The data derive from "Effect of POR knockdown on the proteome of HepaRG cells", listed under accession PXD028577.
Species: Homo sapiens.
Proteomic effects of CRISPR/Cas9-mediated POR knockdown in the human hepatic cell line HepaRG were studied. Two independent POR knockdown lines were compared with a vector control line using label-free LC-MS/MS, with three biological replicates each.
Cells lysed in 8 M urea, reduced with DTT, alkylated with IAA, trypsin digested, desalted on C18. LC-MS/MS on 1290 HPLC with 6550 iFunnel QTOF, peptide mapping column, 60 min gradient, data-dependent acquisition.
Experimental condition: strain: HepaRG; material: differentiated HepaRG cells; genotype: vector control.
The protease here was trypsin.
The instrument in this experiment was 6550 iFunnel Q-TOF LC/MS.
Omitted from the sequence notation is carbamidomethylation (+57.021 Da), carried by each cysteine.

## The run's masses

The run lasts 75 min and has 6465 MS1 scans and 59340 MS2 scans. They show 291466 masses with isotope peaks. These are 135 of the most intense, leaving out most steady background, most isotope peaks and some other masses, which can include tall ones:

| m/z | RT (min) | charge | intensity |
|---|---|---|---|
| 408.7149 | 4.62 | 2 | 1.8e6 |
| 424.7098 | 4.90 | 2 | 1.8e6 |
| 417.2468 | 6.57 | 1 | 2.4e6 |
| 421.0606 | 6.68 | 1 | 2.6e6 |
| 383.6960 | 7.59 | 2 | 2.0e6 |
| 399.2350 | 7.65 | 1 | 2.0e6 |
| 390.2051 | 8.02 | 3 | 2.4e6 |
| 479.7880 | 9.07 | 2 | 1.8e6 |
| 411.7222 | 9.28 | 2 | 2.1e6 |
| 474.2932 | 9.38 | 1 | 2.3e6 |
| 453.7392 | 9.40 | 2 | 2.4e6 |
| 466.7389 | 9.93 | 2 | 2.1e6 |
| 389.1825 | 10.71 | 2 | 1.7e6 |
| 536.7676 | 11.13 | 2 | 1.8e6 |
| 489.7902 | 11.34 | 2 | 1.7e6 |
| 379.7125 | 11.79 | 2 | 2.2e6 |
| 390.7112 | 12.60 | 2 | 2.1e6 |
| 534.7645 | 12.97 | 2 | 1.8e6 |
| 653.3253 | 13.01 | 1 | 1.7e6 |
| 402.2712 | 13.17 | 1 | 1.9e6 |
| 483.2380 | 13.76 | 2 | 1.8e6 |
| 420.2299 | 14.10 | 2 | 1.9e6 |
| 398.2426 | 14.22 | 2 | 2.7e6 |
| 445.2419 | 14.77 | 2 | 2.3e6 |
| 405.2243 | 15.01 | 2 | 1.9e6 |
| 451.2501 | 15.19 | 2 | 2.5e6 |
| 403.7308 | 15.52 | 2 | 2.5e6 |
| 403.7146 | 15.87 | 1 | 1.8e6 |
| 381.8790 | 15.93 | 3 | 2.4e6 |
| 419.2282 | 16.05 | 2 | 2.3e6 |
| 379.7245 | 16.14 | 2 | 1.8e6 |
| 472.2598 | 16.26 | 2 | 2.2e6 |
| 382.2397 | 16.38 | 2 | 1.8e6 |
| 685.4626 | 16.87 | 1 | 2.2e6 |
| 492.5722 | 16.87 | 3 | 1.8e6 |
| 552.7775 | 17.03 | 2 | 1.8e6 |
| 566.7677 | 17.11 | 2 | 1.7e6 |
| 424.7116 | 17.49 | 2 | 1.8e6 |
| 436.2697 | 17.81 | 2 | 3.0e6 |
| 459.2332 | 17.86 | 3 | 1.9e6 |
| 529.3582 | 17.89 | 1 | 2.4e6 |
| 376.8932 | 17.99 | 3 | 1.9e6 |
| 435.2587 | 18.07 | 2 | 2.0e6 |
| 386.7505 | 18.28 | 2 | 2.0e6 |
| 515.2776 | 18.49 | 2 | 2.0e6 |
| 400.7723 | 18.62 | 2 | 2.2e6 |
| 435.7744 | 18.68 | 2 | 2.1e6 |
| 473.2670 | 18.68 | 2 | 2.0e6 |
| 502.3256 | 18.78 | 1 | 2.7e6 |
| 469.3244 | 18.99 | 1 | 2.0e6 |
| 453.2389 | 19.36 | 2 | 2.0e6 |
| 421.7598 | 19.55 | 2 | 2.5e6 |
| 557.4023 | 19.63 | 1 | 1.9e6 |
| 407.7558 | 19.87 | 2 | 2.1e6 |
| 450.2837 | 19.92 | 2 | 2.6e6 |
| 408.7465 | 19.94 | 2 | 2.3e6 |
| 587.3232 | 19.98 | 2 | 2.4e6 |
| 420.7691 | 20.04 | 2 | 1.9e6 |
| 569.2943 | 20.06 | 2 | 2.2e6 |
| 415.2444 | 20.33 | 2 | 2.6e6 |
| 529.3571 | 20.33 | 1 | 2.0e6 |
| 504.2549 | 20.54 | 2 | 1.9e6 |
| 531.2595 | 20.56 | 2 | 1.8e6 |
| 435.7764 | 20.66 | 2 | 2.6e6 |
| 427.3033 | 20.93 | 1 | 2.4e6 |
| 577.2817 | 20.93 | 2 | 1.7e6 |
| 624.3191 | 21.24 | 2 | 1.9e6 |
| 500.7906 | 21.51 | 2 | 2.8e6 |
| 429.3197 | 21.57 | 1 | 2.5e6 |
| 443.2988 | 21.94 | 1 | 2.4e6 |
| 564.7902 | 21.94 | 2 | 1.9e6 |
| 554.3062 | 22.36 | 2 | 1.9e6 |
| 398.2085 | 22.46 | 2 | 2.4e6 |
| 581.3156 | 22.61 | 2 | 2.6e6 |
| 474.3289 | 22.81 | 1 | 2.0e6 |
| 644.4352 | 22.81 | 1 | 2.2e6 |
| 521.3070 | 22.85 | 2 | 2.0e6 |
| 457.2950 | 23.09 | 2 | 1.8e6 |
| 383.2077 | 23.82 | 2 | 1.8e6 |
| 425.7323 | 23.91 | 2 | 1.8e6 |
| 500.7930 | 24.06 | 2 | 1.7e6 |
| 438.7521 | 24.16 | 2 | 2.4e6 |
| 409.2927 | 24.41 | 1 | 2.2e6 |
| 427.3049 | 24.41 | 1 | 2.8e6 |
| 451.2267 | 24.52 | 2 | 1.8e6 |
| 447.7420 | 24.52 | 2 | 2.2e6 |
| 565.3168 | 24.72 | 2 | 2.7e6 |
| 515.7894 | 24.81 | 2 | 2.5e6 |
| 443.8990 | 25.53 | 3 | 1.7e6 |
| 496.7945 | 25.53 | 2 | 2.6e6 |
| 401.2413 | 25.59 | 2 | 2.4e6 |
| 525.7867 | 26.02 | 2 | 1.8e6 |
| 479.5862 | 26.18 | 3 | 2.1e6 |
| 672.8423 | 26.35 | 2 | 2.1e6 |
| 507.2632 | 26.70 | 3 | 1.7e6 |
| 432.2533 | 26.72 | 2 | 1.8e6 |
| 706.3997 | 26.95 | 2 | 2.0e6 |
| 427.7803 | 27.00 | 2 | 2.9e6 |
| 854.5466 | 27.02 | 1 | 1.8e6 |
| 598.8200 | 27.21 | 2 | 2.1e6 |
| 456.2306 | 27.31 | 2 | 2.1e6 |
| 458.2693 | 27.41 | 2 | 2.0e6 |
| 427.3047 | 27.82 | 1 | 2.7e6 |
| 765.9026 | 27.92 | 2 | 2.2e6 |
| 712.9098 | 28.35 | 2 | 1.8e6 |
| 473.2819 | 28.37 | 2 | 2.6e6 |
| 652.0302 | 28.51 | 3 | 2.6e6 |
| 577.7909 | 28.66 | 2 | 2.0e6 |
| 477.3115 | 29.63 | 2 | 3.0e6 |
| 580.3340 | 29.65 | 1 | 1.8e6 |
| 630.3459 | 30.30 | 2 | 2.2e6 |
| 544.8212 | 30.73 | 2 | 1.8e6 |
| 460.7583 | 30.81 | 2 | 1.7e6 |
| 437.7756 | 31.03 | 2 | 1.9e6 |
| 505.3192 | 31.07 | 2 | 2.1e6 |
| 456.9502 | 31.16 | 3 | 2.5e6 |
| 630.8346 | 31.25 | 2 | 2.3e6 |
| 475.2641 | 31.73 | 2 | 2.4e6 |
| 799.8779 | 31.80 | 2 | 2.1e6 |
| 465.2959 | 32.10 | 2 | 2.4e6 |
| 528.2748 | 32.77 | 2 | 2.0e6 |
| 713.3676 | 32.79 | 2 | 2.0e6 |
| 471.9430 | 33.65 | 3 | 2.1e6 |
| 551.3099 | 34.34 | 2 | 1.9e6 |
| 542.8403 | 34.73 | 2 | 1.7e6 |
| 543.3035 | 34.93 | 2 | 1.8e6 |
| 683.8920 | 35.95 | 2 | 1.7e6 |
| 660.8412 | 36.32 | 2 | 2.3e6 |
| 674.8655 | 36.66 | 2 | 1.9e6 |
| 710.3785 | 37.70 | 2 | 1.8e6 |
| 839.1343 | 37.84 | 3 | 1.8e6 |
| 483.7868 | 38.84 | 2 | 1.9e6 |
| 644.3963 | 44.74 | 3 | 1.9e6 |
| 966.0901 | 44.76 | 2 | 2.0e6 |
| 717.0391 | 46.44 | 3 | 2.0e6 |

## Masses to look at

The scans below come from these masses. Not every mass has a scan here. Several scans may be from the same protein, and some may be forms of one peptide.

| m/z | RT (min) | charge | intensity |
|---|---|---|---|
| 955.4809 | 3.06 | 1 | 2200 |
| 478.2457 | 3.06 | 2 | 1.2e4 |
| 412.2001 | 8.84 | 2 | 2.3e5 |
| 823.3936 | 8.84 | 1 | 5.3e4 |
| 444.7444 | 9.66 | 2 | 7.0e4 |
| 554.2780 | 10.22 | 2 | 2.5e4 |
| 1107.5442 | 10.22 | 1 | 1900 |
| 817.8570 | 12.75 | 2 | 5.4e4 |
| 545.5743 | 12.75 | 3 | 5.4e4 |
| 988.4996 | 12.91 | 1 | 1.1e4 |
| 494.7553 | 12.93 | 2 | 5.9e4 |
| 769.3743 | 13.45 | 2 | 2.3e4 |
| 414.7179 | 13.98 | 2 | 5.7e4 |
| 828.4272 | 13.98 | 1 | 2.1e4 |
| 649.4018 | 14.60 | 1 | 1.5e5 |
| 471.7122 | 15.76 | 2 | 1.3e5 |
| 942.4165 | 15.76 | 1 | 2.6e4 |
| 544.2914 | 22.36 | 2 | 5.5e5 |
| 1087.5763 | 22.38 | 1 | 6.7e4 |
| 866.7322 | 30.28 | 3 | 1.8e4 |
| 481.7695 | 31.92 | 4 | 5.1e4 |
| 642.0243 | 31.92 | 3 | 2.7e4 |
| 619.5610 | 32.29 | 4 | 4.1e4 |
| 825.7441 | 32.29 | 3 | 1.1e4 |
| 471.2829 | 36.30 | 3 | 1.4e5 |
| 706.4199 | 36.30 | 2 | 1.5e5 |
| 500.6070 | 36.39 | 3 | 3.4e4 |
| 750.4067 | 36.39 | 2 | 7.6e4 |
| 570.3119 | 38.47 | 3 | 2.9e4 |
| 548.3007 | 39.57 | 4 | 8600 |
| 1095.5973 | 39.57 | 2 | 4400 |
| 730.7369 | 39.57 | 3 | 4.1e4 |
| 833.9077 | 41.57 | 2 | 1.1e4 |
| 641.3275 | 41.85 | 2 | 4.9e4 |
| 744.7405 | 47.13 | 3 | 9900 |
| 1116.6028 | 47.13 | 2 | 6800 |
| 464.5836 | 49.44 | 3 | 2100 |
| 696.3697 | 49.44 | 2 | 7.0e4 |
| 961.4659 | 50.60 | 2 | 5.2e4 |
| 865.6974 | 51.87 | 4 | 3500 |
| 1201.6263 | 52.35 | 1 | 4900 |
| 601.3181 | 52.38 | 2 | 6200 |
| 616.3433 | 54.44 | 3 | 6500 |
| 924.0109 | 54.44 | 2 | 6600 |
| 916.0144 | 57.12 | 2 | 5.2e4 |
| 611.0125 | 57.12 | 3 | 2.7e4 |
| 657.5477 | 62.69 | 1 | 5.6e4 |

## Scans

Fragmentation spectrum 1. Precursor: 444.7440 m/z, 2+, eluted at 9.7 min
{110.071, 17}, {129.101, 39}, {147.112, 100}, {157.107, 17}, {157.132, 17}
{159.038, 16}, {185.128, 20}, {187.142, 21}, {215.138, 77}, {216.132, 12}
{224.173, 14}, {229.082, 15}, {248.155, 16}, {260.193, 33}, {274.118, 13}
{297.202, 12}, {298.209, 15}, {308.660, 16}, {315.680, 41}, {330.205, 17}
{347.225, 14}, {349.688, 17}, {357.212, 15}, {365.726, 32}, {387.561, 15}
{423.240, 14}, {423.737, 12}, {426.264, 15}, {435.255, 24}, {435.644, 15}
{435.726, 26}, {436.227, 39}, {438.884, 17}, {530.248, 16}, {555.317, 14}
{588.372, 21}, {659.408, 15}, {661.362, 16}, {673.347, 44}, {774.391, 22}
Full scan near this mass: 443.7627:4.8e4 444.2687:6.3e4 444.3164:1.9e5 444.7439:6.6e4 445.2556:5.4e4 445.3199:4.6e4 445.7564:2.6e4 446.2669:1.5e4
Peak labels: {"y1 +K": 147.11, "y5": 588.37, "y6 +A": 659.41, "y6++": 330.21, "y7++ +A": 365.73, "b1 +(+43.01)-D": 159.04, "y1-H2O": 129.10, "y7-NH3++": 357.21, "prec-NH3++": 436.23}
Best hit: (+43.01)-DAAEAIKK
Estimated probability: 85%

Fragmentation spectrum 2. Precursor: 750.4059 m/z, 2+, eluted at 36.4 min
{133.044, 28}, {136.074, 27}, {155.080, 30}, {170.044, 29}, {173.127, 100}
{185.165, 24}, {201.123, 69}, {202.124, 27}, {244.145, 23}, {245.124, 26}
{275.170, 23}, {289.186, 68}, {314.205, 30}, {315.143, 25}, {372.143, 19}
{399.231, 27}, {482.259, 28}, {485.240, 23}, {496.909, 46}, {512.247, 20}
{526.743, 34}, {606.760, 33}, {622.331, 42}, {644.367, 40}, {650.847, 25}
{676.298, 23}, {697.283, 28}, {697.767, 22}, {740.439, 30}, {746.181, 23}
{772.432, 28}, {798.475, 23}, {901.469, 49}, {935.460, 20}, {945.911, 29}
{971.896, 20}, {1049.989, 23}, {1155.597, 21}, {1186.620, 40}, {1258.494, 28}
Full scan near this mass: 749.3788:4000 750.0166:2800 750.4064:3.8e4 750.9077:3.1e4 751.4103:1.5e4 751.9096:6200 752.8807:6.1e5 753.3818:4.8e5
Peak labels: {"y3 +AAK": 289.19, "y6 +NLQ": 644.37, "y7 +Q": 772.43, "y8 +E": 901.47, "y11 +GEV": 1186.62, "b2 +SL": 201.12, "b3 +L": 314.21, "y4-H2O": 399.23, "b5-H2O": 482.26, "a2": 173.13}
Best hit: SLLGEVEQNLQAAK
Estimated probability: 90%

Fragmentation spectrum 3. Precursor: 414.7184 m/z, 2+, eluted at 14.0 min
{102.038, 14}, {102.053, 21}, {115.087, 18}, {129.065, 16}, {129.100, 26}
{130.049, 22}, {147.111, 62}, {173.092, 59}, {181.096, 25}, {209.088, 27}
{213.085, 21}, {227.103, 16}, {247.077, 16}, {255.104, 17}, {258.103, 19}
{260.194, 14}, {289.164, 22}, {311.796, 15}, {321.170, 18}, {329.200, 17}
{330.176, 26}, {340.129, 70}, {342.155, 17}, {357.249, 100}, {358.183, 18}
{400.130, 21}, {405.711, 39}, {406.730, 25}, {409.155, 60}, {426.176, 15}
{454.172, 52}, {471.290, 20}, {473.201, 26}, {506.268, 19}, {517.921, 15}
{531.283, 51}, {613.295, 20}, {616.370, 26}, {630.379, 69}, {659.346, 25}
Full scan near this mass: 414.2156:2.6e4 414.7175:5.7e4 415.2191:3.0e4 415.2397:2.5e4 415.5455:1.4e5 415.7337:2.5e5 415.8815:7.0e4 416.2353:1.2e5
Peak labels: {"y1 +K": 147.11, "y2 +I": 260.19, "y3 +P": 357.25, "y4 +N": 471.29, "b2 +EP": 227.10, "b2-H2O": 209.09, "b3-H2O": 340.13, "b4-H2O": 454.17, "a1": 102.05, "prec-H2O++": 405.71}
Best hit: EPMNPIK
Estimated probability: 99%

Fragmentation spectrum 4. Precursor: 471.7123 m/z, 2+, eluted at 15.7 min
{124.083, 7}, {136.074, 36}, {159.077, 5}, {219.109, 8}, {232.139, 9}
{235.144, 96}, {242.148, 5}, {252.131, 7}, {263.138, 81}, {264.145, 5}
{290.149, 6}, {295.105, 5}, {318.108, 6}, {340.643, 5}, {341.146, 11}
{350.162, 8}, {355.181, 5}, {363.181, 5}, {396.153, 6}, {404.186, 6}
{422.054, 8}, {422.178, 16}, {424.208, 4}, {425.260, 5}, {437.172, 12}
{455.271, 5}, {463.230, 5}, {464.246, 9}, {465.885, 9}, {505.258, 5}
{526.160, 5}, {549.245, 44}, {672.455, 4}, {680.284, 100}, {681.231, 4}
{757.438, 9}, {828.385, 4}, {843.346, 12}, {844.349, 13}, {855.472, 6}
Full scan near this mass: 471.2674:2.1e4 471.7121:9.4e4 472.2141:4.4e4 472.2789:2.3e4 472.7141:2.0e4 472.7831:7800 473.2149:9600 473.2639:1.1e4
Peak labels: {"y2 +GR": 232.14, "y3 +M": 363.18, "y5 +GE": 549.25, "y6 +M": 680.28, "y6++": 340.64, "y7 +Y": 843.35, "y7++": 422.18, "b2 +VY": 263.14, "a2": 235.14, "Y immonium": 136.07, "y7 iso1": 844.35}
Best hit: VYMGEMGR
Estimated probability: 99%

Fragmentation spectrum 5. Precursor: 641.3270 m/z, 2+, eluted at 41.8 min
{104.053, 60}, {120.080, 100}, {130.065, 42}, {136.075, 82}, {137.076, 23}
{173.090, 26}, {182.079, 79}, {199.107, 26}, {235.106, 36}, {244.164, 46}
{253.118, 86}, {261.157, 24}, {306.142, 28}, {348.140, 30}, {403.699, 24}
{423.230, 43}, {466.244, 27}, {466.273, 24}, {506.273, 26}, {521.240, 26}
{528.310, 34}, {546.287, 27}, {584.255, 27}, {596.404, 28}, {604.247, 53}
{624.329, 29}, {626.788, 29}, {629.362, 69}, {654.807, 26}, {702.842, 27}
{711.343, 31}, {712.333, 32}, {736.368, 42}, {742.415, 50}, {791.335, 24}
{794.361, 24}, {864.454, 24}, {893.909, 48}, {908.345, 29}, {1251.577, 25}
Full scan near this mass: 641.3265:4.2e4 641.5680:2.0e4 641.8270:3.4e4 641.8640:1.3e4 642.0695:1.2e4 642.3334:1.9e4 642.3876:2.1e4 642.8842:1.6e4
Peak labels: {"y1 +Y": 182.08, "y2 +A": 253.12, "y6": 736.37, "b2 +LF": 261.16, "b5 +VGE": 546.29, "b7 +PV": 742.42, "y2-H2O": 235.11, "F immonium": 120.08, "Y immonium": 136.08, "Y immonium iso1": 137.08}
Best hit: LFVGEPVWTAY
Estimated probability: 99%

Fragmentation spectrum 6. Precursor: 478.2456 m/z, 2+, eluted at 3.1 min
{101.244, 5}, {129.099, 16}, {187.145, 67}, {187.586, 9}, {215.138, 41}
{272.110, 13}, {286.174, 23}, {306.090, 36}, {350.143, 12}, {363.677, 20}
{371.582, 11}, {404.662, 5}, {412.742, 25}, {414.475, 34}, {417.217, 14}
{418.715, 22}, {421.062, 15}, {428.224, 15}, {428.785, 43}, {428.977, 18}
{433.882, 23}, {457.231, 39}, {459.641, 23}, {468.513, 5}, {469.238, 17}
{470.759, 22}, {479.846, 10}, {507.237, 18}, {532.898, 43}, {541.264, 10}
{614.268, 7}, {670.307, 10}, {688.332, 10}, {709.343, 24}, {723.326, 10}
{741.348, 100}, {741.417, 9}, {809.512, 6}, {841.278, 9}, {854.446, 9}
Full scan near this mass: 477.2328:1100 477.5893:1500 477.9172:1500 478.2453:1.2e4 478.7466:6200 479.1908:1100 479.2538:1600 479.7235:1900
Peak labels: {"y4": 541.26, "y5 +E": 670.31, "y6 +A": 741.35, "y7 +L": 854.45, "b2 +TL": 215.14, "b3 +A": 286.17, "y6-H2O": 723.33, "y7-H2O++": 418.72, "a2": 187.15, "prec-H2O++": 469.24}
Best hit: TLAEEQHK
Estimated probability: 99%

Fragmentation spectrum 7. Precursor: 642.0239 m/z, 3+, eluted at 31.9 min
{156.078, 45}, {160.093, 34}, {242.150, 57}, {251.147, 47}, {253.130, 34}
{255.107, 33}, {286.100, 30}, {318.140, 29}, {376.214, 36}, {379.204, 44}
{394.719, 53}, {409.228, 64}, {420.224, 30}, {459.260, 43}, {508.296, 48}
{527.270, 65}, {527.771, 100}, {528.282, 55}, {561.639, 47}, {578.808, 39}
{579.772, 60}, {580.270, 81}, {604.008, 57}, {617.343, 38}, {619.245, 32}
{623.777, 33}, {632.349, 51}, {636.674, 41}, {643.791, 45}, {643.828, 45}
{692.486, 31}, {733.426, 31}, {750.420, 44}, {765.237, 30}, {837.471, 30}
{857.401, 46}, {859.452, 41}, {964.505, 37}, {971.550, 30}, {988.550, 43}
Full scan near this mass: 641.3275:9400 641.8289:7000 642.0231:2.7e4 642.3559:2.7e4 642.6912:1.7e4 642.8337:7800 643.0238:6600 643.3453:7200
Peak labels: {"y1 +H": 156.08, "y2 +P": 253.13, "y3 +R": 409.23, "y4 +V": 508.30, "y6 +EL": 750.42, "y10++": 617.34, "y14+++": 561.64, "b2 +LQ": 242.15, "b3 +H": 379.20, "b7++": 394.72, "b9 +LS": 988.55, "b9-NH3": 971.55, "b10-H2O++": 578.81, "b11-NH3++": 643.83, "int. WELV": 528.28}
Best hit: LQHIQAPLSWELVRPH
Estimated probability: 99%

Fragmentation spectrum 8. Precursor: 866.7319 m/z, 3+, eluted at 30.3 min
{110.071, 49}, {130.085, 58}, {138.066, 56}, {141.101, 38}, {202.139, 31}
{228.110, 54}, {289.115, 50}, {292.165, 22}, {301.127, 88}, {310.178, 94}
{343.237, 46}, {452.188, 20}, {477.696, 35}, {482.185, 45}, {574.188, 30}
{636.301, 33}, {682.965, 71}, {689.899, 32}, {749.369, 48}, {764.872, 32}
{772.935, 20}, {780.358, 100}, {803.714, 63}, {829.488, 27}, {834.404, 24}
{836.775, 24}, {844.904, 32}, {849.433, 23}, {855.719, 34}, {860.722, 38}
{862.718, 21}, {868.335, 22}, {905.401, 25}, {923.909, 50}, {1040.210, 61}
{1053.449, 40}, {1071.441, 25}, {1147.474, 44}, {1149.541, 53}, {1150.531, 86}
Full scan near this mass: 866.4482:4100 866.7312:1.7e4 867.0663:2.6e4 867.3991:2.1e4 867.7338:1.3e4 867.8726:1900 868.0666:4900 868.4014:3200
Peak labels: {"y2 +YK": 310.18, "y20++": 1149.54, "b2 +HY": 301.13, "b9": 1071.44, "y1-NH3": 130.09, "y2-H2O": 292.17, "b7-NH3": 868.34, "b8-H2O++": 477.70, "b9-H2O": 1053.45, "prec-H2O+++": 860.72, "int. SNS": 289.12, "H immonium": 110.07}
Best hit: HYGYNSYSVSNSEKDIMAEIYK
Estimated probability: 60%

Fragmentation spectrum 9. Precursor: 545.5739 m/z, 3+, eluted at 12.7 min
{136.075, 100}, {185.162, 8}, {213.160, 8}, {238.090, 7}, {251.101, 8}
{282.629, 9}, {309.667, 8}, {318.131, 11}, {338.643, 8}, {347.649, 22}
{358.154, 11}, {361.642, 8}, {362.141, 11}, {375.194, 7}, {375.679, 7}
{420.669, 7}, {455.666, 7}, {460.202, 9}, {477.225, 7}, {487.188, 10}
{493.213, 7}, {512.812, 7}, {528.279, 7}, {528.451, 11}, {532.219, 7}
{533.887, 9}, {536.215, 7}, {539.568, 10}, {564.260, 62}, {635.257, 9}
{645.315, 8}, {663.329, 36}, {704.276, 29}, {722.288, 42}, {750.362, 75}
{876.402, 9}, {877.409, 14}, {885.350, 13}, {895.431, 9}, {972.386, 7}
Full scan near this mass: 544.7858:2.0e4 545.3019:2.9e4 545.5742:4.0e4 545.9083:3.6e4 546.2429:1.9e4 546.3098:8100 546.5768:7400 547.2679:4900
Peak labels: {"y4": 477.23, "y5 +S": 564.26, "y6 +V": 663.33, "y7 +S": 750.36, "y7++": 375.68, "b3 +HYG": 358.15, "b5 +YN": 635.26, "b5++": 318.13, "b6 +S": 722.29, "b6++": 361.64, "b7 +Y": 885.35, "b8 +S": 972.39, "y4-NH3": 460.20, "y6-H2O": 645.32, "b6-H2O": 704.28, "prec-H2O+++": 539.57, "int. SY": 251.10, "Y immonium": 136.08}
Best hit: HYGYNSYSVSNSEK
Estimated probability: 99%

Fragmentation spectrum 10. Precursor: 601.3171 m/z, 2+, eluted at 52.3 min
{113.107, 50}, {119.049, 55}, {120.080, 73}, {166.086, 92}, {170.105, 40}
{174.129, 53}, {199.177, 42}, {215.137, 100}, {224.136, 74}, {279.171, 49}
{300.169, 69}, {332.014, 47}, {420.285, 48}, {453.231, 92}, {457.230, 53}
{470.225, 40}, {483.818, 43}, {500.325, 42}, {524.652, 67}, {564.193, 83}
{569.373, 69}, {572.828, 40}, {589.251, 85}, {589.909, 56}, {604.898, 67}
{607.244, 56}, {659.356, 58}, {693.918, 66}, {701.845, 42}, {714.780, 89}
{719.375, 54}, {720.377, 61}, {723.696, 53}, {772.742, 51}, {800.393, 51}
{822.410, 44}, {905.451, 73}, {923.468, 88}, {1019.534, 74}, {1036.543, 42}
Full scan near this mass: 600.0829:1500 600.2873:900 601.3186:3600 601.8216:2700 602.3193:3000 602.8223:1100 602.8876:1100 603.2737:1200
Peak labels: {"y1 +F": 166.09, "y2 +L": 279.17, "b2 +IW": 300.17, "b5 +PYV": 659.36, "b6 +Y": 822.41, "b7 +T": 923.47, "b8 +L": 1036.54, "b7-H2O": 905.45, "F immonium": 120.08}
Best hit: IWPYVYTLF
Estimated probability: 99%

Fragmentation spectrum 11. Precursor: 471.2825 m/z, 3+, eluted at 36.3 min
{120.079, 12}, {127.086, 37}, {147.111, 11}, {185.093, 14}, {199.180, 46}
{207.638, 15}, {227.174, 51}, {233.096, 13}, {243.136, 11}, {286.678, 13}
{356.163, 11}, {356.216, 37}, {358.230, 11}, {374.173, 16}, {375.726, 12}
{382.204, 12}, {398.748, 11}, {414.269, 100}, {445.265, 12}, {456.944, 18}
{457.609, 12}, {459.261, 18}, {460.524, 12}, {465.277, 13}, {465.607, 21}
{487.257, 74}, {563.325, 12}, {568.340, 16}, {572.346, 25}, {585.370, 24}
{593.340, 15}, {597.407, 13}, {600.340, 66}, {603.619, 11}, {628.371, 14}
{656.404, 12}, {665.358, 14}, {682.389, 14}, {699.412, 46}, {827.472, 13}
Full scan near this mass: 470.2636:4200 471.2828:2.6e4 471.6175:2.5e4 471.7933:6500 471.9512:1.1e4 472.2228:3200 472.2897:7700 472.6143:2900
Peak labels: {"y1 +K": 147.11, "y4 +PGL": 414.27, "y4++": 207.64, "y5 +K(+43.01)": 585.37, "y6 +N": 699.41, "y10++": 593.34, "b2 +LL": 227.17, "b3 +E": 356.22, "b4 +M": 487.26, "b5 +I": 600.34, "b7 +LN": 827.47, "y5-NH3": 568.34, "y6-NH3": 682.39, "a2": 199.18, "a4": 459.26, "a5": 572.35, "prec-H2O+++": 465.28, "prec-NH3+++": 465.61, "int. LEM-H2O": 356.16, "int. LEM": 374.17}
Best hit: LLEMILNK(+43.01)PGLK
Estimated probability: 90%

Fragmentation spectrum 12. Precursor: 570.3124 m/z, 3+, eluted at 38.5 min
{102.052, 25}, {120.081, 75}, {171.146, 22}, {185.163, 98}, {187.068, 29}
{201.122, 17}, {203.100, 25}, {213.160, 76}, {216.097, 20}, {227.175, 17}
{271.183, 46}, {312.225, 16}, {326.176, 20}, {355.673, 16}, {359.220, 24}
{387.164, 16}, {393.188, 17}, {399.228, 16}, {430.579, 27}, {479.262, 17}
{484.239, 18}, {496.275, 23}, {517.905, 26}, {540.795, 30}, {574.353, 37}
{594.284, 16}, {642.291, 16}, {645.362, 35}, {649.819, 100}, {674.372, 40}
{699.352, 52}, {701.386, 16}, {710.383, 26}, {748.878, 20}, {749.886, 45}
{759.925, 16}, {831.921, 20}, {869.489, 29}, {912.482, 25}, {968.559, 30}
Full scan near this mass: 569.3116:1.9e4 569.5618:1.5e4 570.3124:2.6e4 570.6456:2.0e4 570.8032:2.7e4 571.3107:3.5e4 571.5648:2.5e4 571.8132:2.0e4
Peak labels: {"y3 +SMR": 393.19, "y11++": 649.82, "y12++ +V": 699.35, "y13++ +V": 748.88, "b2 +VL": 213.16, "b3 +V": 312.23, "a2": 185.16}
Best hit: VLVVPIDGSHWLSMR
Estimated probability: 90%

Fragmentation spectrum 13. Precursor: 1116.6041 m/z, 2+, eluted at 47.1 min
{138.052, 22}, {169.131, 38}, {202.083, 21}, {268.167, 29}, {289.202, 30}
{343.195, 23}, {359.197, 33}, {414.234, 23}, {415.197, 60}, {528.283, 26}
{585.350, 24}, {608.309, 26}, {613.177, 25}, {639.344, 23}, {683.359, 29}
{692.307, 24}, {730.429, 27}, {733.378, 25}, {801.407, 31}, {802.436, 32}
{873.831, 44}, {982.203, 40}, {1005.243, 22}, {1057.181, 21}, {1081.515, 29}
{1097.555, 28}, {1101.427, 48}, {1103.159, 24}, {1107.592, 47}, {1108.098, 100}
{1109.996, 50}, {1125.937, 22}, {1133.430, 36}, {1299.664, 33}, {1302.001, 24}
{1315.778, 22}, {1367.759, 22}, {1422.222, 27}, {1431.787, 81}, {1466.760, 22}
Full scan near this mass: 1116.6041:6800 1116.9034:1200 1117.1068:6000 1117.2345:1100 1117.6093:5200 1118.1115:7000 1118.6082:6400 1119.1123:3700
Peak labels: {"y13": 1431.79, "y15++ +AT": 802.44, "b3 +(+42.01)-MIQ": 415.20, "b4 +L": 528.28, "b7 +TAT": 801.41, "b13": 1367.76, "prec-H2O++": 1107.59, "prec-NH3++": 1108.10, "int. QLT": 343.20, "int. QLTA": 414.23}
Best hit: (+42.01)-MIQLTATPVSALVDEPVHIR
Estimated probability: 90%

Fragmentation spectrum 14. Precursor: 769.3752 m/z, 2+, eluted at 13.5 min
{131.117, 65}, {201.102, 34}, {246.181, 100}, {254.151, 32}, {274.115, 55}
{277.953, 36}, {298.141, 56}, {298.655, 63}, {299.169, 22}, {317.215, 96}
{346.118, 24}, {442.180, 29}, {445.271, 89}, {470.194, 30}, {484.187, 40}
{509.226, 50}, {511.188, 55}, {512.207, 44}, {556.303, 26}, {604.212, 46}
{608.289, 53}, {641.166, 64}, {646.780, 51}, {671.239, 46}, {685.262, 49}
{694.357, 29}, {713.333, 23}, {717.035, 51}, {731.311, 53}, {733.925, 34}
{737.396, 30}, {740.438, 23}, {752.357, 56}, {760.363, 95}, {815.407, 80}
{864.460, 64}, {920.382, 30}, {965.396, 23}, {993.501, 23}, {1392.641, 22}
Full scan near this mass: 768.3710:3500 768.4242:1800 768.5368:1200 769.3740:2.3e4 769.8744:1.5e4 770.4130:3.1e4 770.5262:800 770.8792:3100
Peak labels: {"y2 +VK": 246.18, "y3 +A": 317.22, "y4 +Q": 445.27, "y7 +QYQ": 864.46, "b2 +IC": 274.12, "b8": 965.40, "y5-NH3": 556.30, "b4-NH3": 442.18, "prec-H2O++": 760.36, "int. QAV": 299.17}
Best hit: ICANSQQYQQAVK
Estimated probability: 90%

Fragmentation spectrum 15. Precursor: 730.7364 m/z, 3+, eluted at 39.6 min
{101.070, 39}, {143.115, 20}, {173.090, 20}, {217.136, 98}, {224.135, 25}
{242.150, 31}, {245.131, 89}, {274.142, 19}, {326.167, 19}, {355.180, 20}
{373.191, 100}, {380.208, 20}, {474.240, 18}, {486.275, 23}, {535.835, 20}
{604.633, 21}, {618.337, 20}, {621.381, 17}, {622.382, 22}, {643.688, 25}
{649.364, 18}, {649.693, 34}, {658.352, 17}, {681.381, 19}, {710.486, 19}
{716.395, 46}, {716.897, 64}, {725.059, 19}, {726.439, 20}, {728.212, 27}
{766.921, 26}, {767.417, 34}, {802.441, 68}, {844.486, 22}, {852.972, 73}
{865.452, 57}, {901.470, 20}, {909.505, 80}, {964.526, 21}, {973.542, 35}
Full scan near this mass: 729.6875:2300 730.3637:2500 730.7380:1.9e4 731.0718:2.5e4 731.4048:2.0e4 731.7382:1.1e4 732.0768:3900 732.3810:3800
Against scan 13, this peptide measures about 42.01 Da lighter. Recurring here: that scan's y15++. Moved by the same mass: that scan's b3 to 373.19, b4 to 486.28.
Peak labels: {"y5": 621.38, "y7 +DE": 865.45, "y8 +V": 964.53, "y11++ +SAL": 618.34, "y13++ +PV": 716.40, "y14++ +T": 766.92, "y15++ +A": 802.44, "y16++ +T": 852.97, "y17++ +L": 909.51, "y18++ +Q": 973.54, "y18+++": 649.36, "b2 +MI": 245.13, "b3 +Q": 373.19, "b4 +L": 486.28, "b6 +TA": 658.35, "b3-H2O": 355.18, "a2": 217.14, "prec-NH3+++": 725.06, "int. TA": 173.09, "int. IQ": 242.15, "int. EPV": 326.17, "Q immonium": 101.07, "y18+++ iso1": 649.69, "y13++ iso1": 716.90, "y14++ iso1": 767.42}
Best hit: MIQLTATPVSALVDEPVHIR
Estimated probability: 99%

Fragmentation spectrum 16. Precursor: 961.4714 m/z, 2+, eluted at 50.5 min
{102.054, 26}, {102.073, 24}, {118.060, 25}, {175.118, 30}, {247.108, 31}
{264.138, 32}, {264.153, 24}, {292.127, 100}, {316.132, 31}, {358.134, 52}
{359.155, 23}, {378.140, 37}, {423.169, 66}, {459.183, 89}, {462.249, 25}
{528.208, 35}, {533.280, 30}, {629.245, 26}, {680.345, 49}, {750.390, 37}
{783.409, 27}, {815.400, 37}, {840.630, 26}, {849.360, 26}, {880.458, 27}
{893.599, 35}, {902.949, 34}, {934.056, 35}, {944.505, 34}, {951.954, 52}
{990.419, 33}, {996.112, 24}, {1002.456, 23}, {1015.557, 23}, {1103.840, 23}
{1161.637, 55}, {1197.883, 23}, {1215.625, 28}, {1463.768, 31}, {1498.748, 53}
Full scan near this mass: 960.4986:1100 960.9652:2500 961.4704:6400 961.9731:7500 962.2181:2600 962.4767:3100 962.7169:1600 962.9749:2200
Peak labels: {"y1 +R": 175.12, "y3 +WT": 462.25, "y4 +A": 533.28, "y5 +F": 680.35, "y7 +SI": 880.46, "y10 +PIA": 1161.64, "y13 +STN": 1463.77, "b3 +(+43.01)-GQE": 358.13, "b4 +T": 459.18, "y16-NH3++": 902.95, "b5-H2O": 528.21, "b6-H2O": 629.25, "int. QET": 359.16, "E immonium": 102.05}
Best hit: (+43.01)-GQETSTNPIASIFAWTR
Estimated probability: 90%

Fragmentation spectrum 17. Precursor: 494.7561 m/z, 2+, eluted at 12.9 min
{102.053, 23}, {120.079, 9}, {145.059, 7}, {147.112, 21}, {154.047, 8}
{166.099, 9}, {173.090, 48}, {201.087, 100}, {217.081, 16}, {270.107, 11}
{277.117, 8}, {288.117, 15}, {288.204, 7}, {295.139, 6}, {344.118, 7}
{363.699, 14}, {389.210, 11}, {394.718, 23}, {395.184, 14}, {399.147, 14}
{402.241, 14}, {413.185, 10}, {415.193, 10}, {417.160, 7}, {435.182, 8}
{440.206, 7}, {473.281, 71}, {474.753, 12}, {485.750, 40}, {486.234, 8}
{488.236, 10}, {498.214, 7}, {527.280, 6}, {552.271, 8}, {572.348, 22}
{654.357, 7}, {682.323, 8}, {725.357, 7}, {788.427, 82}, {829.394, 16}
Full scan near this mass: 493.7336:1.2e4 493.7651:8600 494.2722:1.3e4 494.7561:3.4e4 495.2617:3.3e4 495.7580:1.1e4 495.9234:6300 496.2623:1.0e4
Peak labels: {"y2 +LR": 288.20, "y3 +N": 402.24, "y4 +A": 473.28, "y5 +V": 572.35, "y7 +SE": 788.43, "y7++": 394.72, "b2 +AE": 201.09, "b3 +S": 288.12, "b4 +E": 417.16, "b3-H2O": 270.11, "b4-H2O": 399.15, "b5-H2O": 498.21, "a2": 173.09, "prec-H2O++": 485.75, "prec-NH3++": 486.23, "int. ES": 217.08, "E immonium": 102.05}
Best hit: AESEVANLR
Estimated probability: 99%

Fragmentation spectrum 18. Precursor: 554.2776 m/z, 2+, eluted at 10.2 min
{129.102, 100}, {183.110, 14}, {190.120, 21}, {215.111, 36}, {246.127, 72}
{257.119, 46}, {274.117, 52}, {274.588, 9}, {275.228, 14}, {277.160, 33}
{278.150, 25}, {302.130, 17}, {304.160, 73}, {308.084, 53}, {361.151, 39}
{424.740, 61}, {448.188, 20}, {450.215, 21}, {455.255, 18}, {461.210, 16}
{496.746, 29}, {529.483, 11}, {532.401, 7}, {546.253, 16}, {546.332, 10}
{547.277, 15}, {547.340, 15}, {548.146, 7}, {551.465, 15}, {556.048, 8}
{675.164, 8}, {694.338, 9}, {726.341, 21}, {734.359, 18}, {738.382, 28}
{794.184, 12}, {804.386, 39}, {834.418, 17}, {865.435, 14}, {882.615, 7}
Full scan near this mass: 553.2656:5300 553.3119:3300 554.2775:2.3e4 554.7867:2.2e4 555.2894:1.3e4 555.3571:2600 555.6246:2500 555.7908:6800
Peak labels: {"y2 +ER": 304.16, "y4 +KD": 547.28, "y7 +SSL": 834.42, "b2 +CL": 274.12, "b3 +S": 361.15, "b4 +S": 448.19, "b7 +LKD": 804.39, "a2": 246.13}
Best hit: CLSSLKDER
Estimated probability: 98%

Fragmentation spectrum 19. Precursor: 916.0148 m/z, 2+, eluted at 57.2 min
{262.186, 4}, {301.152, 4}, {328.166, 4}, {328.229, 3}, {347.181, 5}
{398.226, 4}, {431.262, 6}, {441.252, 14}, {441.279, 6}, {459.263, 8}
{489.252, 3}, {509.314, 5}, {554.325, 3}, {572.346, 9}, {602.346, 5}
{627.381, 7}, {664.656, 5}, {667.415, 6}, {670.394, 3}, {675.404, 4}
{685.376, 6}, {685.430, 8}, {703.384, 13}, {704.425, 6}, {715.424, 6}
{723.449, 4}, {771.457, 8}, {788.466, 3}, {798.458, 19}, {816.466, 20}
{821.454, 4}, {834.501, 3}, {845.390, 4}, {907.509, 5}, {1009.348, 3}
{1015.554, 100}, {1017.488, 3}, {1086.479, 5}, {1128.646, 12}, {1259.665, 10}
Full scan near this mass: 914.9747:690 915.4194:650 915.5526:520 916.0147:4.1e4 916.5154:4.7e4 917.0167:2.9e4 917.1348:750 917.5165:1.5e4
Peak labels: {"y7": 821.45, "y9 +PP": 1015.55, "y10 +L": 1128.65, "y11 +M": 1259.67, "b4": 459.26, "b5 +L": 572.35, "b6 +M": 703.38, "b7 +L": 816.47, "b3-H2O": 328.17, "b4-H2O": 441.25, "b6-H2O": 685.38, "b7-H2O": 798.46, "prec-NH3++": 907.51}
Best hit: MLTLLMLPPTFGDLLR
Estimated probability: 90%

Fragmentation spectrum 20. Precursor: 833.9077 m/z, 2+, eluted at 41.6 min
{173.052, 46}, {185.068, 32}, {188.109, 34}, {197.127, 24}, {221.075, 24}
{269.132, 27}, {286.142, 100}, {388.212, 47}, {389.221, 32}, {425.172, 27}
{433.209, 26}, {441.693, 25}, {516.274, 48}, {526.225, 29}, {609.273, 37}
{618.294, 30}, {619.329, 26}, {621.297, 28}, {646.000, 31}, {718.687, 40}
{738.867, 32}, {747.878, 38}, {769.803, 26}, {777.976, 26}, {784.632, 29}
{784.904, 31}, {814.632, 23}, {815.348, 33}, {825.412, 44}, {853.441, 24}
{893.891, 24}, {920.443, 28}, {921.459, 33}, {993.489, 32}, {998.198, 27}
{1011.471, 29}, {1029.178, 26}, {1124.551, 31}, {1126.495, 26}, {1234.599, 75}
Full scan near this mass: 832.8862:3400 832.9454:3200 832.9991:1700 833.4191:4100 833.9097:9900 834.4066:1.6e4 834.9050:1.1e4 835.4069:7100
Peak labels: {"y4": 388.21, "y6 +AG": 516.27, "y9 +QEF": 920.44, "y12 +SNL": 1234.60, "y14++ +LF": 747.88, "b1 +(+43.01)-E": 173.05, "b2 +L": 286.14, "b3 +F": 433.21, "y14-H2O++": 738.87}
Best hit: (+43.01)-ELFSNLQEFAGPSGK
Estimated probability: 40%

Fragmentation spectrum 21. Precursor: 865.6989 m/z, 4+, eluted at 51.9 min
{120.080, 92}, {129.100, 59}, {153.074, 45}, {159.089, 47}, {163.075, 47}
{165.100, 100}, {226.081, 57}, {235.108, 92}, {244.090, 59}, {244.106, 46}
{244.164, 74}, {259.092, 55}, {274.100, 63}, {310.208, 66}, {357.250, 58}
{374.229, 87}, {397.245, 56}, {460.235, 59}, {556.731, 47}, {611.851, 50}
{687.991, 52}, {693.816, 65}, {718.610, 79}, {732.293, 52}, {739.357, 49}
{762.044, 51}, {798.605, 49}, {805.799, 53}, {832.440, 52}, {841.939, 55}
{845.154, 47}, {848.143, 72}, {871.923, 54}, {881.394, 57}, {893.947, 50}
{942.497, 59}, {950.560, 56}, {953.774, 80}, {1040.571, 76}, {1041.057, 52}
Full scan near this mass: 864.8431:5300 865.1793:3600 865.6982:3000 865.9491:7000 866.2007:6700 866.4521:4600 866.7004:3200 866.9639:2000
Peak labels: {"y2 +PK": 244.16, "y3 +I": 357.25, "y17++": 942.50, "y19++ +PV": 1040.57, "b7": 832.44, "b8++ +S": 460.24, "b13++": 739.36, "y15-NH3++": 841.94, "b16-H2O++": 871.92, "a1": 153.07, "int. VPSI": 397.25, "F immonium": 120.08, "W immonium": 159.09}
Best hit: (+43.01)-HPQELLASADFQPVPSIVGVNNNEFGWLIPK
Estimated probability: 25%

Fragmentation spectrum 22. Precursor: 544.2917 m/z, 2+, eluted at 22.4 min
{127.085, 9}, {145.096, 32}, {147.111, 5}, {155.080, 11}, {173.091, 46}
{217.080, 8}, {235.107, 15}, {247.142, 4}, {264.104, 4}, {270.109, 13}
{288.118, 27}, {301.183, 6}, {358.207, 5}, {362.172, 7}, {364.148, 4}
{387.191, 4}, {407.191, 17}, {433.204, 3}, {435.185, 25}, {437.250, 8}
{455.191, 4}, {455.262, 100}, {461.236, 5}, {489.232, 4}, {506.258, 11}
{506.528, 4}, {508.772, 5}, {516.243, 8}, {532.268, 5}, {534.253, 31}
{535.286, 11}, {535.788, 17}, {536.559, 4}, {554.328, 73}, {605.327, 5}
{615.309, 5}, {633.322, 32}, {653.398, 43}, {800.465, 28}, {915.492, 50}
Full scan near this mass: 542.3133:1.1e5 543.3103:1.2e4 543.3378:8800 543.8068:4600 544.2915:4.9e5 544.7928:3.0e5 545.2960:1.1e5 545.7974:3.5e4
Peak labels: {"y1 +K": 147.11, "y3 +PG": 301.18, "y4 +G": 358.21, "y5 +P": 455.26, "y6 +V": 554.33, "y7 +V": 653.40, "y8 +F": 800.47, "y9 +D": 915.49, "y10++ +T": 508.77, "b2 +AT": 173.09, "b3 +D": 288.12, "b4 +F": 435.19, "b5 +V": 534.25, "b6 +V": 633.32, "b2-H2O": 155.08, "b3-H2O": 270.11, "b5-H2O": 516.24, "b6-H2O": 615.31, "a2": 145.10, "a4": 407.19, "a5": 506.26, "a6": 605.33, "prec-H2O++": 535.29, "int. TD": 217.08, "int. FV": 247.14, "int. DFV": 362.17, "int. TDF": 364.15, "int. DFVV": 461.24}
Best hit: ATDFVVPGPGK
Estimated probability: 99%

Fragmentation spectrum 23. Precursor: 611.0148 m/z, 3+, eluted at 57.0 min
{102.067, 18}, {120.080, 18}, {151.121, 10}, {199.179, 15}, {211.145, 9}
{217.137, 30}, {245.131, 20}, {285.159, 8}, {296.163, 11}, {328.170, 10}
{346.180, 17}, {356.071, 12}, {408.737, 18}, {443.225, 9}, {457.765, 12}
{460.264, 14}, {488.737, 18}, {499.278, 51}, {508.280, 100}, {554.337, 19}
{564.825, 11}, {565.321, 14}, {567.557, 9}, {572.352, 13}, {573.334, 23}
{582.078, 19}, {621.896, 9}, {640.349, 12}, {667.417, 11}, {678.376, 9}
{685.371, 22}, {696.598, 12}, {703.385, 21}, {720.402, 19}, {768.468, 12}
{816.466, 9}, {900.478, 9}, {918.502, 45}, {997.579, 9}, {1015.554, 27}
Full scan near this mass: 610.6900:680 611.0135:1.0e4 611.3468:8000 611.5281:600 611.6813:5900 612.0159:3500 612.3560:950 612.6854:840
Same neutral mass as scan 19, in a different charge state and at about the same time. Recurring here: that scan's b5, b6, b7 and y9.
Peak labels: {"y5": 573.33, "y6 +F": 720.40, "y8 +PT": 918.50, "y9 +P": 1015.55, "y9++": 508.28, "y10++ +L": 564.83, "b2 +ML": 245.13, "b3 +T": 346.18, "b5 +LL": 572.35, "b6 +M": 703.39, "b7 +L": 816.47, "y12-NH3++": 678.38, "b3-H2O": 328.17, "b5-H2O": 554.34, "b6-H2O": 685.37, "a2": 217.14, "int. LP": 211.15, "int. PPTF": 443.23, "F immonium": 120.08}
Best hit: MLTLLMLPPTFGDLLR
Estimated probability: 99%

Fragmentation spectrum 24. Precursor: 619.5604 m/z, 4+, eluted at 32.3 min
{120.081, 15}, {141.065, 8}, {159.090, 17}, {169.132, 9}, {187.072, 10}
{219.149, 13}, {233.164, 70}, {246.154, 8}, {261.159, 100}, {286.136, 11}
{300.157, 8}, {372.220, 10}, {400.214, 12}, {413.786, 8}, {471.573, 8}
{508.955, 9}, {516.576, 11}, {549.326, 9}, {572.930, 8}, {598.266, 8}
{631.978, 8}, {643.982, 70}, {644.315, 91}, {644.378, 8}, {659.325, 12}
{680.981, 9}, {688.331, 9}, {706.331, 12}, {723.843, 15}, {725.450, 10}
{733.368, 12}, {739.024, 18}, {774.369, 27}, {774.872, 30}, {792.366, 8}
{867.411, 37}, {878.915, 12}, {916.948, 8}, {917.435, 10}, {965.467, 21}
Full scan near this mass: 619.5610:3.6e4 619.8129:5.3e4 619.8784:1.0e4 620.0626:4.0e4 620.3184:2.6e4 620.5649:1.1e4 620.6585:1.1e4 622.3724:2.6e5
Peak labels: {"y2 +AR": 246.15, "y5 +HFE": 659.33, "y11++": 688.33, "y12++ +A": 723.84, "y13++ +T": 774.37, "y13+++": 516.58, "y14++ +W": 867.41, "y15++ +V": 916.95, "y16++ +P": 965.47, "y16+++": 643.98, "y19+++ +VGE": 739.02, "b2 +LF": 261.16, "a2": 233.16, "int. GE": 187.07, "F immonium": 120.08, "W immonium": 159.09, "y16+++ iso1": 644.32, "y13++ iso1": 774.87}
Best hit: LFVGEPVWTAYNRPADHFEAR
Estimated probability: 90%

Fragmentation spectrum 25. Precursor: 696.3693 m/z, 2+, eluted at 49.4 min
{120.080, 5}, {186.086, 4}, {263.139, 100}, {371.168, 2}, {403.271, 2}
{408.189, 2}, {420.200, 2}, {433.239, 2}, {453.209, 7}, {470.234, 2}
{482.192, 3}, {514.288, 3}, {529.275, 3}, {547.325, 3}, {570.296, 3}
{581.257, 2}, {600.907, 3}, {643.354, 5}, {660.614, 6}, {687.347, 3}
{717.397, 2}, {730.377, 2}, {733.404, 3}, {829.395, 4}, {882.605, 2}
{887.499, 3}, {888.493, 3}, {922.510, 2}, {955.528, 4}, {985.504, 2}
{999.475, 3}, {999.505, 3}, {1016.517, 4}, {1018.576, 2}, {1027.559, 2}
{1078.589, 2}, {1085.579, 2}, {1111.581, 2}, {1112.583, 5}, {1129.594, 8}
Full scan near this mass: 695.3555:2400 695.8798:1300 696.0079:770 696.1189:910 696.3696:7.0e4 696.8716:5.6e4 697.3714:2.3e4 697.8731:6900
Peak labels: {"y2 +PF": 263.14, "y4 +GI": 433.24, "y8": 922.51, "y10 +GV": 1078.59, "b5": 371.17, "b6 +V": 470.23, "b11": 1016.52, "b12 +I": 1129.59, "b6-NH3": 453.21, "b7-NH3": 581.26, "b9-NH3": 829.40, "b11-NH3": 999.48, "b12-H2O": 1111.58, "b12-NH3": 1112.58, "int. AN": 186.09, "F immonium": 120.08}
Best hit: GANAGVQTFLGIPF
Estimated probability: 85%

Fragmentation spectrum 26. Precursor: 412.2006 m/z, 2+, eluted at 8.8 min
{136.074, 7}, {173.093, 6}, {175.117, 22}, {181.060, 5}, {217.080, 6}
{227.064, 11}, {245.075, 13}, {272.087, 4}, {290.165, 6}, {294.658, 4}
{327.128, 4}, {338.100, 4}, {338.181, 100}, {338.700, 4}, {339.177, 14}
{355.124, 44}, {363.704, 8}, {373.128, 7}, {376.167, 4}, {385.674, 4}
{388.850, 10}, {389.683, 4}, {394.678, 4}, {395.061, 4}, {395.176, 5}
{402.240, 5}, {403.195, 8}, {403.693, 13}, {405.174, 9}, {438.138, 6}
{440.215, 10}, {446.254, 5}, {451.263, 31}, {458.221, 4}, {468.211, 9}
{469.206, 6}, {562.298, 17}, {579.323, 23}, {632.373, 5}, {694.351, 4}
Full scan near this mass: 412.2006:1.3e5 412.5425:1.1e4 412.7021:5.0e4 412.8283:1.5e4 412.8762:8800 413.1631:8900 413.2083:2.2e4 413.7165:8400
Peak labels: {"y1 +R": 175.12, "y2 +Y": 338.18, "y3 +L": 451.26, "y6 +EGG": 694.35, "b4": 373.13, "b4-H2O": 355.12, "b5-H2O": 468.21, "prec-H2O++": 403.20, "prec-NH3++": 403.69, "Y immonium": 136.07}
Best hit: EEGGLYR
Estimated probability: 90%

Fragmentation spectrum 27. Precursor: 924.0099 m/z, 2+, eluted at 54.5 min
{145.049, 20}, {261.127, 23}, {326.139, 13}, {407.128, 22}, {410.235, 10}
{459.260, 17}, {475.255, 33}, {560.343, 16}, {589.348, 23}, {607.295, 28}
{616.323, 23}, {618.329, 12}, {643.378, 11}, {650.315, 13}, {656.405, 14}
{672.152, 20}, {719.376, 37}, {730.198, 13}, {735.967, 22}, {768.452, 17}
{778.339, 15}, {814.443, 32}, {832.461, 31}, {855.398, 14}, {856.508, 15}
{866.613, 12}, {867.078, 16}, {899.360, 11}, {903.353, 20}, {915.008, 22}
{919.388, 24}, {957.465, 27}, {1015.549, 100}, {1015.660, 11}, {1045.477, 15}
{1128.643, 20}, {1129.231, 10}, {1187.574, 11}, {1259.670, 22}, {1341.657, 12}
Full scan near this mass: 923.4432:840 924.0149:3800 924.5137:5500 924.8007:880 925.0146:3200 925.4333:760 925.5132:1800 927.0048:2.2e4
Relative to scan 23, the neutral mass is about 15.98 Da heavier. The peaks in common include scan 23's y9. Moved by the same mass: that scan's b6 to 719.38, b7 to 832.46.
Peak labels: {"y9": 1015.55, "y10 +L": 1128.64, "y11 +M": 1259.67, "b2 +M(+15.99)L": 261.13, "b4 +TL": 475.26, "b6 +LM": 719.38, "b7 +L": 832.46, "b7-H2O": 814.44, "prec-H2O++": 915.01, "int. TLLM": 459.26}
Best hit: M(+15.99)LTLLMLPPTFGDLLR
Estimated probability: 90%

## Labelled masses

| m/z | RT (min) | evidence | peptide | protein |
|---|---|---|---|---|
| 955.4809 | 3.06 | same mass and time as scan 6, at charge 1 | TLAEEQHK | PPL |
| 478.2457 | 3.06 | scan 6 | TLAEEQHK | PPL |
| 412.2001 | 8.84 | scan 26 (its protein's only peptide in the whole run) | EEGGLYR | MSTO1 (rests on one peptide) |
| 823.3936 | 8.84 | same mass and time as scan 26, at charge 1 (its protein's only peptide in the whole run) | EEGGLYR | MSTO1 (rests on one peptide) |
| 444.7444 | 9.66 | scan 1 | (+43.01)-DAAEAIKK | IDH1 |
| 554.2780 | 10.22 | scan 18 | CLSSLKDER | PGD |
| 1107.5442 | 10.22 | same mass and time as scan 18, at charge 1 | CLSSLKDER | PGD |
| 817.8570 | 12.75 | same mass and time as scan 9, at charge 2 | HYGYNSYSVSNSEK | CTSB |
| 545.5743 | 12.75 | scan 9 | HYGYNSYSVSNSEK | CTSB |
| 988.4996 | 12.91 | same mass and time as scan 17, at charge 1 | AESEVANLR | PPL |
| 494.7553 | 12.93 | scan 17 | AESEVANLR | PPL |
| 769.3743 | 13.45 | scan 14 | ICANSQQYQQAVK | PPL |
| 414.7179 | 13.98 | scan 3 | EPMNPIK | PPA2 |
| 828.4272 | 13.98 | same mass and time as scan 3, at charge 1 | EPMNPIK | PPA2 |
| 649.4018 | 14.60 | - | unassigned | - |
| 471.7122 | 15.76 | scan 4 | VYMGEMGR | POR |
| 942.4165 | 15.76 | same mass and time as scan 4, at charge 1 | VYMGEMGR | POR |
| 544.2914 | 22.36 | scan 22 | ATDFVVPGPGK | IDH1 |
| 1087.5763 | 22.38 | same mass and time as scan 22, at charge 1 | ATDFVVPGPGK | IDH1 |
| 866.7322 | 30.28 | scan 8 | HYGYNSYSVSNSEKDIMAEIYK (uncertain) | CTSB, if the peptide is right |
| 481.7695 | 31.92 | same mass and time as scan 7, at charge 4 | LQHIQAPLSWELVRPH | TMT1A |
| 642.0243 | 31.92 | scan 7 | LQHIQAPLSWELVRPH | TMT1A |
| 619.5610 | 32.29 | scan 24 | LFVGEPVWTAYNRPADHFEAR | ADI1 |
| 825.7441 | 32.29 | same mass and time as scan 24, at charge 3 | LFVGEPVWTAYNRPADHFEAR | ADI1 |
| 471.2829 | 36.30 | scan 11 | LLEMILNK(+43.01)PGLK | AKR1C2 |
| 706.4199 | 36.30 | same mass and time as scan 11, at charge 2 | LLEMILNK(+43.01)PGLK | AKR1C2 |
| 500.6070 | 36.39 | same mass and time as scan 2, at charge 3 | SLLGEVEQNLQAAK | PPL |
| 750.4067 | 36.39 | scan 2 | SLLGEVEQNLQAAK | PPL |
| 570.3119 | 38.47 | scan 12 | VLVVPIDGSHWLSMR | UGT1A3 |
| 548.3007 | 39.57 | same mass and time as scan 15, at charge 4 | MIQLTATPVSALVDEPVHIR | BAAT |
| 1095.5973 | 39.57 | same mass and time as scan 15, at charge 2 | MIQLTATPVSALVDEPVHIR | BAAT |
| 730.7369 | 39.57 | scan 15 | MIQLTATPVSALVDEPVHIR | BAAT |
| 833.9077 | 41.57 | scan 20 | (+43.01)-ELFSNLQEFAGPSGK (only a guess) | TMT1A, if the peptide is right |
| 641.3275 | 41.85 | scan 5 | LFVGEPVWTAY | ADI1 |
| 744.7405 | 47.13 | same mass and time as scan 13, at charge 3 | (+42.01)-MIQLTATPVSALVDEPVHIR | BAAT |
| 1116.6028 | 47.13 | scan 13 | (+42.01)-MIQLTATPVSALVDEPVHIR | BAAT |
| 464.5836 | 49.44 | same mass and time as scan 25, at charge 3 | GANAGVQTFLGIPF | CES2 |
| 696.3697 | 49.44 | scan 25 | GANAGVQTFLGIPF | CES2 |
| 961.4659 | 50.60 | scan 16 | (+43.01)-GQETSTNPIASIFAWTR | IDH1 |
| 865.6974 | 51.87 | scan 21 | (+43.01)-HPQELLASADFQPVPSIVGVNNNEFGWLIPK (only a guess) | CES2, if the peptide is right |
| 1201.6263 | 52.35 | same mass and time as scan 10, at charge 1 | IWPYVYTLF | AK4 |
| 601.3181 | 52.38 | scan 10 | IWPYVYTLF | AK4 |
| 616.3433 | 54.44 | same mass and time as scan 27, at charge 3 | M(+15.99)LTLLMLPPTFGDLLR | CES2 |
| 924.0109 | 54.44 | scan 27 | M(+15.99)LTLLMLPPTFGDLLR | CES2 |
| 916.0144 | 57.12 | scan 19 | MLTLLMLPPTFGDLLR | CES2 |
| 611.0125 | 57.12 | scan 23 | MLTLLMLPPTFGDLLR | CES2 |
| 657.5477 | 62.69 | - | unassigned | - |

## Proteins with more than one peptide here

- Scans 1, 16 and 22: 3 peptides of Isocitrate dehydrogenase [NADP] cytoplasmic (IDH1, O75874). These scans cover residues 59-66, 141-151 and 322-338 of its 414 residues.
- Scans 2, 6, 14 and 17: 4 peptides of Periplakin (PPL, O60437). These scans cover residues 667-680, 787-799, 956-963 and 1184-1192 of its 1756 residues.
- Scans 5 and 24: 2 peptides of Acireductone dioxygenase (ADI1, Q9BV57). These scans cover residues 148-168 of its 179 residues.
- Scans 19, 23, 25 and 27: 2 peptides of Cocaine esterase (CES2, O00748). These scans cover residues 50-63 and 375-390 of its 559 residues. Scan 21 may belong here too.